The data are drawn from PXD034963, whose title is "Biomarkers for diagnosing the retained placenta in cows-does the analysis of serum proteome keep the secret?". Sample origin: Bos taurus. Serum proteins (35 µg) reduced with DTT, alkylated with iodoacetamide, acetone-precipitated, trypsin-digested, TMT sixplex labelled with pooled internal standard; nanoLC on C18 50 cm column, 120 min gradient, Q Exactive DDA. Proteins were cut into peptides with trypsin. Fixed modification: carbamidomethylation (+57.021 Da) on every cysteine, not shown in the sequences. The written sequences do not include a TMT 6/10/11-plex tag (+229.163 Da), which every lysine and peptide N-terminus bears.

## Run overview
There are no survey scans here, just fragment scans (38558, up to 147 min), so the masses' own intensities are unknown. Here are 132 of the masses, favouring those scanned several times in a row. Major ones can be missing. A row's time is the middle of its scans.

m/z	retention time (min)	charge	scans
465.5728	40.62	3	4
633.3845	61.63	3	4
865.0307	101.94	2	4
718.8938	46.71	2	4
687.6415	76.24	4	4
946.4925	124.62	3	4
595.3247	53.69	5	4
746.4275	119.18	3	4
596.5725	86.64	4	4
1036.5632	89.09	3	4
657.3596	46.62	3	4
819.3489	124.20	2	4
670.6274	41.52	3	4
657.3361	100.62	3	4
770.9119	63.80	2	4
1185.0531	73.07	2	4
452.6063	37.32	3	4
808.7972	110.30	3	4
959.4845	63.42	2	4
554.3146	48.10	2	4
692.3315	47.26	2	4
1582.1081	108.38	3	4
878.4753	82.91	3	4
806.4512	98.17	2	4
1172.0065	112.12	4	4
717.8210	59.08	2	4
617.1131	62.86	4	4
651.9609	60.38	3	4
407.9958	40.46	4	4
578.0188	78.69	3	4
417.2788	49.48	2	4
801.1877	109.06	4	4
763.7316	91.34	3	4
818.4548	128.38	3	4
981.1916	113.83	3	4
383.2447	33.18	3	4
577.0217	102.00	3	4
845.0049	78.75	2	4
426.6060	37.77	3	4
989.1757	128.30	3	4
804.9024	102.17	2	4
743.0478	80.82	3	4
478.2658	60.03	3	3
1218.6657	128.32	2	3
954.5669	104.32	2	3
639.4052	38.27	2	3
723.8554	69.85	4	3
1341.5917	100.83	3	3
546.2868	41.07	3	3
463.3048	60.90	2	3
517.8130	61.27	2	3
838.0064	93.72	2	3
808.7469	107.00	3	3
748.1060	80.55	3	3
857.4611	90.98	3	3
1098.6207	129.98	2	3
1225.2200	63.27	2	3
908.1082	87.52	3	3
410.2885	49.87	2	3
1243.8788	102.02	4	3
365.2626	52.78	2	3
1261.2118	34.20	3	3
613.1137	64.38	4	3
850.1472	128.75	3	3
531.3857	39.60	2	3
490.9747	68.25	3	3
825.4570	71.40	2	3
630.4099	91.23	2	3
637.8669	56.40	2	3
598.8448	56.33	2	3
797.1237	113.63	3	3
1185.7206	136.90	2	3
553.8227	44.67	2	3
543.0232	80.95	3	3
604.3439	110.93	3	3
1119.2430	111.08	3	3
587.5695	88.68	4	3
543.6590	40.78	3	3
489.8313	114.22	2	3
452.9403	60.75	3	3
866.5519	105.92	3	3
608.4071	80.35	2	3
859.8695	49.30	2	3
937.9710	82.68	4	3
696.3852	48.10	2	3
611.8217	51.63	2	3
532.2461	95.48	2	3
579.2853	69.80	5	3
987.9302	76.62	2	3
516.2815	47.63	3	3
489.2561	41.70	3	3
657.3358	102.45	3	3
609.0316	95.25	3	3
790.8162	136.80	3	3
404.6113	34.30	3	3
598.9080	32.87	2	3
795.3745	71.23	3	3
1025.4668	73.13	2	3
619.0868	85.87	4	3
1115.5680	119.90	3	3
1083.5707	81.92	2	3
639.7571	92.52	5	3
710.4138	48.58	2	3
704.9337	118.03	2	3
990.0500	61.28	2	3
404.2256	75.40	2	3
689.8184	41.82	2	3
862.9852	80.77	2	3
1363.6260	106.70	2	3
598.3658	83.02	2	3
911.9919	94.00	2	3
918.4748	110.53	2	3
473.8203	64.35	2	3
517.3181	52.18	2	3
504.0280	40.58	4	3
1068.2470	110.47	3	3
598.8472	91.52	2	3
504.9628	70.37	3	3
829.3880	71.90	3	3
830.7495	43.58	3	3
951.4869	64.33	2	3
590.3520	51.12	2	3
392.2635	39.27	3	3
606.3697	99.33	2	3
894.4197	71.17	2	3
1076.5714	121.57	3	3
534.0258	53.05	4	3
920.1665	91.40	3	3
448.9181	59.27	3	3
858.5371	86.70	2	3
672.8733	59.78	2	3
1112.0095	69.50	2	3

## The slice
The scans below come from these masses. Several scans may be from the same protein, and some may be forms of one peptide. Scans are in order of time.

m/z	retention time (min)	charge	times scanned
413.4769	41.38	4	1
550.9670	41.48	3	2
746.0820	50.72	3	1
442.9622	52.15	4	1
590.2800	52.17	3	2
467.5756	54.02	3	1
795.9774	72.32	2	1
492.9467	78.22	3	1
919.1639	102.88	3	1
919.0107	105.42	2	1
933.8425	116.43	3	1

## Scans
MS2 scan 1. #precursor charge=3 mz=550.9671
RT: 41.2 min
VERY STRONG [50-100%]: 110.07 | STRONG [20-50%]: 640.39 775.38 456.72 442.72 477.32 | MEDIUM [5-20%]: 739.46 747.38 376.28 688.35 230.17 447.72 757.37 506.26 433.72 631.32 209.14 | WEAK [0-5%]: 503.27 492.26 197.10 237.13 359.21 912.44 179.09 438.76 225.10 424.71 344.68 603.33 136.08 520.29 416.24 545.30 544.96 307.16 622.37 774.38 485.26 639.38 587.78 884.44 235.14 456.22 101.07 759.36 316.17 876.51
Peak labels: 376.28 (y1 +K); 477.32 (y2 +T); 640.39 (y3 +Y); 739.46 (y4 +V); 876.51 (y5 +H); 438.76 (y5(2+)); 359.21 (b1 +E); 416.24 (b2 +G); 503.27 (b3 +S); 631.32 (b4 +Q); 688.35 (b5 +G); 775.38 (b6 +S); 912.44 (b7 +H); 456.72 (b7(2+)); 506.26 (b8(2+) +V); 587.78 (b9(2+) +Y); 622.37 (y3-H2O); 485.26 (b3-H2O); 757.37 (b6-H2O); 447.72 (b7-H2O(2+)); 603.33 (a4); 747.38 (a6); 884.44 (a7); 544.96 (p-H2O(3+)); 197.10 (SH-CO internal); 209.14 (HV-CO internal); 225.10 (SH internal); 237.13 (HV internal); 101.07 (Imm-Q); 110.07 (Imm-H); 136.08 (Imm-Y); 230.17 (cleaved tag); 545.30 (p-H2O(3+) M+1)
Candidates:
* EGSQGSHVYTK | near certain
Source protein: Alpha-2-macroglobulin (A2M, Q7SIH1)

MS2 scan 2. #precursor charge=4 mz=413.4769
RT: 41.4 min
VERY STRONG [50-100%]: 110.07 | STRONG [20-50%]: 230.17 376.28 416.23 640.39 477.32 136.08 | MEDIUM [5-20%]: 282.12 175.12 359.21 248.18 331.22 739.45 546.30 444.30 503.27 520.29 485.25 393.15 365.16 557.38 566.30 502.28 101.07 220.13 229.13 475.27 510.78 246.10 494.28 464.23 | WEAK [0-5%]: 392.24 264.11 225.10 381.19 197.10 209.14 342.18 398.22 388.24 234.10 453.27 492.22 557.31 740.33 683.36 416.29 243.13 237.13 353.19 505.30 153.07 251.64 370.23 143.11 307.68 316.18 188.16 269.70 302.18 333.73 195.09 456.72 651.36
The same neutral mass as scan 1, at another charge and at about the same time. The peaks in common include scan 1's b1, b2, b3, b7(2+), y1, y2, y3 and y4.
Peak labels: 376.28 (y1 +K); 477.32 (y2 +T); 640.39 (y3 +Y); 739.45 (y4 +V); 370.23 (y4(2+)); 510.78 (y7(2+) +GSH); 359.21 (b1 +E); 416.23 (b2 +G); 503.27 (b3 +S); 456.72 (b7(2+)); 566.30 (y8-NH3(2+)); 398.22 (b2-H2O); 485.25 (b3-H2O); 331.22 (a1); 388.24 (a2); 475.27 (a3); 197.10 (SH-CO internal); 209.14 (HV-CO internal); 225.10 (SH internal); 237.13 (HV internal); 264.11 (GSH-H2O internal); 282.12 (GSH internal); 381.19 (GSHV internal); 101.07 (Imm-Q); 110.07 (Imm-H); 136.08 (Imm-Y); 230.17 (cleaved tag)
Candidates:
* EGSQGSHVYTK | near certain
Source protein: Alpha-2-macroglobulin (A2M, Q7SIH1)

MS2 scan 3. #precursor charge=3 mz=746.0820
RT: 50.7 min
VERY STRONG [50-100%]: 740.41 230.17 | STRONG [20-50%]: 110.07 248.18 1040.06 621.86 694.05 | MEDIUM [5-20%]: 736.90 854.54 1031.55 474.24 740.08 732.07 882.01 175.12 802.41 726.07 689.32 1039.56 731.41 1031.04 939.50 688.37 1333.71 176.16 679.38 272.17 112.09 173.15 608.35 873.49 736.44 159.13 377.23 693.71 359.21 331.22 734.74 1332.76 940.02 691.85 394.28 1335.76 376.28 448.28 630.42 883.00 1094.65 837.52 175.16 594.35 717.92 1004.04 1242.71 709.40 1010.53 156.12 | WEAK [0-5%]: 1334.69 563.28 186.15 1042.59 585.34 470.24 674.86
Peak labels: 175.12 (y1 +R); 272.17 (y2 +P); 854.54 (y5 +PQK); 717.92 (y9(2+)); 882.01 (y12(2+) +NTI); 359.21 (b1 +E); 474.24 (b2 +D); 689.32 (b4 +NT); 802.41 (b5 +I); 470.24 (b6(2+) +H); 563.28 (b7(2+) +W); 691.85 (b9(2+) +TR); 837.52 (y5-NH3); 1094.65 (y7-NH3); 709.40 (y9-NH3(2+)); 873.49 (y12-NH3(2+)); 331.22 (a1); 740.08 (p-H2O(3+)); 740.41 (p-NH3(3+)); 110.07 (Imm-H); 112.09 (Imm-R-NH3); 230.17 (cleaved tag)
Candidates:
* EDNTIHWTRPQKPR | near certain
Source protein: Alpha-2-macroglobulin (A2M, Q7SIH1)

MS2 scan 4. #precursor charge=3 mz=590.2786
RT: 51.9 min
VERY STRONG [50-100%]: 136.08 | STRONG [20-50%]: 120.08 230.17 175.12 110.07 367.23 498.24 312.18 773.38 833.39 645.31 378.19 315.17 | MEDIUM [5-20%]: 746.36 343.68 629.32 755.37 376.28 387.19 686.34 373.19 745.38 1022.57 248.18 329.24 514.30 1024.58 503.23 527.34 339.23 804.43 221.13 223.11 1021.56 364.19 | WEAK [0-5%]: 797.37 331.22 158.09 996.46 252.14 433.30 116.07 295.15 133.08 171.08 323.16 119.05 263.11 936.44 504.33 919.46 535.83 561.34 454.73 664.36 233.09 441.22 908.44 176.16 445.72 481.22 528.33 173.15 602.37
Peak labels: 175.12 (y1 +R); 312.18 (y2 +H); 441.22 (y3 +E); 498.24 (y4 +G); 645.31 (y5 +F); 323.16 (y5(2+)); 746.36 (y6 +T); 833.39 (y7 +S); 996.46 (y8 +Y); 367.23 (b1 +H); 514.30 (b2 +F); 629.32 (b3 +D); 315.17 (b3(2+)); 686.34 (b4 +G); 343.68 (b4(2+)); 773.38 (b5 +S); 387.19 (b5(2+)); 936.44 (b6 +Y); 158.09 (y1-NH3); 295.15 (y2-NH3); 481.22 (y4-NH3); 755.37 (b5-H2O); 378.19 (b5-H2O(2+)); 503.23 (b7-H2O(2+)); 339.23 (a1); 745.38 (a5); 908.44 (a6); 110.07 (Imm-H); 120.08 (Imm-F); 136.08 (Imm-Y); 230.17 (cleaved tag)
Candidates:
* HFDGSYSTFGEHR | near certain
Source protein: Alpha-2-macroglobulin (A2M, Q7SIH1)

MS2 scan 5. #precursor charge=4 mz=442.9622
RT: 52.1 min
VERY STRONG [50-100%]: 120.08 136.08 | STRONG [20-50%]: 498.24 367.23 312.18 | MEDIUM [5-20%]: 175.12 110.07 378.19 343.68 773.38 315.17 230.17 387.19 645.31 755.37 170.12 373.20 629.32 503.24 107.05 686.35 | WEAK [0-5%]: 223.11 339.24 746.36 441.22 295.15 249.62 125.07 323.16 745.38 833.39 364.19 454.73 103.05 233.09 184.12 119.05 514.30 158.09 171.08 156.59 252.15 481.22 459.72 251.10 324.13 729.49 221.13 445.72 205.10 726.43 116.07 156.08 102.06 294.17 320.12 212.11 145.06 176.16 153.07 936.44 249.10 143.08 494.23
The same neutral mass as scan 4, at another charge and at about the same time. Shared peaks include that scan's y1, y2, y3, y4, y5, y5(2+), y6 and y7.
Peak labels: 175.12 (y1 +R); 312.18 (y2 +H); 156.59 (y2(2+)); 441.22 (y3 +E); 498.24 (y4 +G); 249.62 (y4(2+)); 645.31 (y5 +F); 323.16 (y5(2+)); 746.36 (y6 +T); 833.39 (y7 +S); 367.23 (b1 +H); 184.12 (b1(2+)); 514.30 (b2 +F); 629.32 (b3 +D); 315.17 (b3(2+)); 686.35 (b4 +G); 343.68 (b4(2+)); 773.38 (b5 +S); 387.19 (b5(2+)); 936.44 (b6 +Y); 158.09 (y1-NH3); 294.17 (y2-H2O); 295.15 (y2-NH3); 212.11 (y3-H2O(2+)); 481.22 (y4-NH3); 755.37 (b5-H2O); 378.19 (b5-H2O(2+)); 459.72 (b6-H2O(2+)); 503.24 (b7-H2O(2+)); 339.24 (a1); 745.38 (a5); 145.06 (GS internal); 205.10 (FG internal); 223.11 (SY-CO internal); 233.09 (SY-H2O internal); 251.10 (SY internal); 320.12 (FDG internal); 324.13 (GEH internal); 102.06 (Imm-E); 110.07 (Imm-H); 120.08 (Imm-F); 136.08 (Imm-Y); 230.17 (cleaved tag)
Candidates:
* HFDGSYSTFGEHR | near certain
Source protein: Alpha-2-macroglobulin (A2M, Q7SIH1)

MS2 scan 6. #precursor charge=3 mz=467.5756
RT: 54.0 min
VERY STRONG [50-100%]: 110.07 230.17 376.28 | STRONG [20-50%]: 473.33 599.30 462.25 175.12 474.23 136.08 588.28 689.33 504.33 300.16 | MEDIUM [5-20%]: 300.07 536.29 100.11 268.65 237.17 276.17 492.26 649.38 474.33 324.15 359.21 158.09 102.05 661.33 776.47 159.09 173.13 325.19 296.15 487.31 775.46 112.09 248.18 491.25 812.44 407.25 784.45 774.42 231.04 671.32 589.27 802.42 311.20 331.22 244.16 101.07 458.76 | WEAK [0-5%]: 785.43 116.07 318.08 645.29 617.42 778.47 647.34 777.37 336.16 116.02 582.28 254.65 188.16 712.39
Compared with scan 3, the neutral mass is about 835.52 Da lighter. Shared peaks include that scan's b1, b4, b5 and y1. Moved by the same mass, divided by the ion's charge: scan 3's y9(2+) to 300.16 (y4(2+) here).
Peak labels: 175.12 (y1 +R); 276.17 (y2 +T); 462.25 (y3 +W); 599.30 (y4 +H); 300.16 (y4(2+)); 712.39 (y5 +I); 359.21 (b1 +E); 588.28 (b3 +DN); 689.33 (b4 +T); 802.42 (b5 +I); 158.09 (y1-NH3); 582.28 (y4-NH3); 671.32 (b4-H2O); 331.22 (a1); 661.33 (a4); 774.42 (a5); 296.15 (HW-CO internal); 324.15 (HW internal); 102.05 (Imm-E); 110.07 (Imm-H); 112.09 (Imm-R-NH3); 159.09 (Imm-W); 230.17 (cleaved tag)
Candidates:
* EDNTIHWTR | near certain
Source protein: Alpha-2-macroglobulin (A2M, Q7SIH1)

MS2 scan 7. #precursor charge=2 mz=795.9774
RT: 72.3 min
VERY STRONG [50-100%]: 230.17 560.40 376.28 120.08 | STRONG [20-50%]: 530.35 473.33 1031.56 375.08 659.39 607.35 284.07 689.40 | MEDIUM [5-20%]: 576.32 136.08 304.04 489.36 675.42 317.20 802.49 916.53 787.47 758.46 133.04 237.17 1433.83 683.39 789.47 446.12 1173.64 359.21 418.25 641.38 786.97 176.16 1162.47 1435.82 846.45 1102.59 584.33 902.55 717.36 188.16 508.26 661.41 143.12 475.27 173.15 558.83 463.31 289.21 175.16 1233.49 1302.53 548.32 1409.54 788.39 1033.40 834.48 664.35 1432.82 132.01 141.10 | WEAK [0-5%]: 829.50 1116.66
Peak labels: 376.28 (y1 +K); 489.36 (y2 +I); 560.40 (y3 +A); 675.42 (y4 +N[+0.9840]); 789.47 (y5 +N); 902.55 (y6 +L); 317.20 (b1 +S); 418.25 (b2 +T); 475.27 (b3 +G); 576.32 (b4 +T); 689.40 (b5 +L); 802.49 (b6 +L); 916.53 (b7 +N); 1031.56 (b8 +N[+0.9840]); 1102.59 (b9 +A); 289.21 (a1); 548.32 (a4); 661.41 (a5); 786.97 (p-H2O(2+)); 787.47 (p-NH3(2+)); 230.17 (cleaved tag)
Candidates:
* STGTLLNN[+0.9840]AIK | near certain
Source protein: Alpha-2-macroglobulin (A2M, Q7SIH1)

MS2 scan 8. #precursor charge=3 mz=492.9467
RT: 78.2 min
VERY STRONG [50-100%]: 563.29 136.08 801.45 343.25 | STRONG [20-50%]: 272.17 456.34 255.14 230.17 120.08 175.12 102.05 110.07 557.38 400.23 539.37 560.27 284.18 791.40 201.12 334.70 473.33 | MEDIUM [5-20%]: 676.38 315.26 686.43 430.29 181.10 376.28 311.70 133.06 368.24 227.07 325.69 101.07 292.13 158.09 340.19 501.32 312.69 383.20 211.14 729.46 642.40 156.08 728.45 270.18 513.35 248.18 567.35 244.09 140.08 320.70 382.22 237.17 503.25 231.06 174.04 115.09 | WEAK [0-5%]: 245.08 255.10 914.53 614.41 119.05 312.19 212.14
Peak labels: 175.12 (y1 +R); 272.17 (y2 +P); 400.23 (y3 +Q); 563.29 (y4 +Y); 676.38 (y5 +I); 791.40 (y6 +D); 343.25 (b1 +L); 456.34 (b2 +L); 557.38 (b3 +T); 686.43 (b4 +E); 801.45 (b5 +D); 914.53 (b6 +I); 158.09 (y1-NH3); 255.14 (y2-NH3); 382.22 (y3-H2O); 383.20 (y3-NH3); 539.37 (b3-H2O); 315.26 (a1); 227.07 (ED-H2O internal); 245.08 (ED internal); 292.13 (YQ internal); 101.07 (Imm-Q); 102.05 (Imm-E); 136.08 (Imm-Y); 230.17 (cleaved tag)
Candidates:
* LLTEDIYQPR | near certain
Source protein: Alpha-2-macroglobulin (A2M, Q7SIH1)

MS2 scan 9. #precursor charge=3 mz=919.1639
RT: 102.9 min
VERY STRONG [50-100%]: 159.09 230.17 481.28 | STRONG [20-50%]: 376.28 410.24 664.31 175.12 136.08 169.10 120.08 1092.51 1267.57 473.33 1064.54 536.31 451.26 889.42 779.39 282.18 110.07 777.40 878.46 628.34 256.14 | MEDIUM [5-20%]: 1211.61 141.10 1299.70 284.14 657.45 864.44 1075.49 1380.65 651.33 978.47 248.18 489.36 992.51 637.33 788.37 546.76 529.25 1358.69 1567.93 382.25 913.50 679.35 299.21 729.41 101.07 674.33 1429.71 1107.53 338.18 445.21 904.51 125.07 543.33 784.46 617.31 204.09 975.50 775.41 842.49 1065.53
Peak labels: 175.12 (y1 +R); 679.35 (y6); 1567.93 (y12); 784.46 (y12(2+)); 617.31 (b4); 674.33 (b5 +G); 788.37 (b6 +N); 889.42 (b7 +T); 1075.49 (b8 +W); 913.50 (p-NH3(3+)); 657.45 (VLKS internal); 101.07 (Imm-Q); 120.08 (Imm-F); 159.09 (Imm-W); 230.17 (cleaved tag)
Candidates:
* GNSEGNTWLTAFVLKSFAQAR | very likely
Source protein: Alpha-2-macroglobulin (A2M, Q7SIH1)
Likely interfering peptide: DGFDISNNPWICDQNLADLYR (3+, m/z 919.11): 338.18 (y2); 451.26 (y3); 637.33 (y5); 664.31 (b4); 777.40 (b5); 978.47 (b7); 992.51 (y8); 1092.51 (b8); 1107.53 (y9); 1267.57 (y10); 1380.65 (y11)

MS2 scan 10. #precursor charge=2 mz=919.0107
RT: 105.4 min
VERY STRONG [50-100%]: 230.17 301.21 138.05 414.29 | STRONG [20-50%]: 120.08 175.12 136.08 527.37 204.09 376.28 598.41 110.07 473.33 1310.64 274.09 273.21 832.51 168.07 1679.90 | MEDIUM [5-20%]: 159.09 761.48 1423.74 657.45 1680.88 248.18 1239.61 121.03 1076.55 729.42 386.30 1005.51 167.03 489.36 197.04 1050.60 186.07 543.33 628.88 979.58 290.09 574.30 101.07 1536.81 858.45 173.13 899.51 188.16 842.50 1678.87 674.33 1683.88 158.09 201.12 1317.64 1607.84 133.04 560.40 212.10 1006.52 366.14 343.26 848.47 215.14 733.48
Peak labels: 175.12 (y1 +R); 674.33 (y6); 858.45 (y8 +AL); 1005.51 (y9 +F); 1076.55 (y10 +A); 1239.61 (y11 +Y); 1310.64 (y12 +A); 1423.74 (y13 +L); 1536.81 (y14 +L); 301.21 (b1 +A); 414.29 (b2 +L); 527.37 (b3 +L); 598.41 (b4 +A); 761.48 (b5 +Y); 832.51 (b6 +A); 979.58 (b7 +F); 1050.60 (b8 +A); 158.09 (y1-NH3); 273.21 (a1); 386.30 (a2); 733.48 (a5); 101.07 (Imm-Q); 120.08 (Imm-F); 136.08 (Imm-Y); 230.17 (cleaved tag)
Candidates:
* ALLAYAFALAGNQER | near certain
Source protein: Alpha-2-macroglobulin (A2M, Q7SIH1)

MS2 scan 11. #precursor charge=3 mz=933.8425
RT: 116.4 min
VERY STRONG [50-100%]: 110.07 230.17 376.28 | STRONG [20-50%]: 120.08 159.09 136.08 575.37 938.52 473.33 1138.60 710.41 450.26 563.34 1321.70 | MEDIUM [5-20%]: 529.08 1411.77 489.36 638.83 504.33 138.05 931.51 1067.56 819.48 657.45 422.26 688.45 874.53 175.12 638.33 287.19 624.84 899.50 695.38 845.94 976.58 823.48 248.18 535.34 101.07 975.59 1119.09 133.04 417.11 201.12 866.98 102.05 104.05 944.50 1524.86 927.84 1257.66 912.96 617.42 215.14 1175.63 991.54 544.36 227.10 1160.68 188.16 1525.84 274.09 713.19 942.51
Peak labels: 376.28 (y1 +K); 504.33 (y2 +Q); 575.37 (y3 +A); 688.45 (y4 +L); 874.53 (y5 +W); 975.59 (y6 +T); 1411.77 (y10); 1524.86 (y11 +I); 866.98 (y13(2+) +AH); 931.51 (y14(2+) +E); 1119.09 (y17(2+) +FID); 1175.63 (y18(2+) +I); 287.19 (b1 +G); 450.26 (b2 +Y); 563.34 (b3 +I); 710.41 (b4 +F); 823.48 (b5 +I); 938.52 (b6 +D); 1067.56 (b7 +E); 1138.60 (b8 +A); 638.33 (b9(2+) +H); 912.96 (b14(2+)); 1257.66 (b9-H2O); 422.26 (a2); 535.34 (a3); 927.84 (p-H2O(3+)); 215.14 (IT internal); 101.07 (Imm-Q); 102.05 (Imm-E); 110.07 (Imm-H); 120.08 (Imm-F); 136.08 (Imm-Y); 159.09 (Imm-W); 230.17 (cleaved tag); 638.83 (b9(2+) M+1)
Candidates:
* GYIFIDEAHITEALTWLAQK with a sodium ion in place of a proton (+21.982 Da) (unlocalised) | very likely
Source protein: Alpha-2-macroglobulin (A2M, Q7SIH1)

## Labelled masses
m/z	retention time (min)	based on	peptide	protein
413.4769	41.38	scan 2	EGSQGSHVYTK	A2M
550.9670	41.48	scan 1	EGSQGSHVYTK	A2M
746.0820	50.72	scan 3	EDNTIHWTRPQKPR	A2M
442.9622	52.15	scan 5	HFDGSYSTFGEHR	A2M
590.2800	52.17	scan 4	HFDGSYSTFGEHR	A2M
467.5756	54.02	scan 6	EDNTIHWTR	A2M
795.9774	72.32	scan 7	STGTLLNN[+0.9840]AIK	A2M
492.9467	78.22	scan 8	LLTEDIYQPR	A2M
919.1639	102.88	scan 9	GNSEGNTWLTAFVLKSFAQAR	A2M
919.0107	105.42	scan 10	ALLAYAFALAGNQER	A2M
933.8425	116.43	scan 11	GYIFIDEAHITEALTWLAQK and a sodium ion in place of a proton (+21.982 Da), position not fixed by the fragments	A2M

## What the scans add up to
- Scans 1, 2, 3, 4, 5, 6, 7, 8, 9, 10 and 11: 9 peptides of Alpha-2-macroglobulin (A2M, Q7SIH1). These scans cover residues 1057-1110, 1119-1129, 1174-1199 and 1214-1237 of its 1510 residues.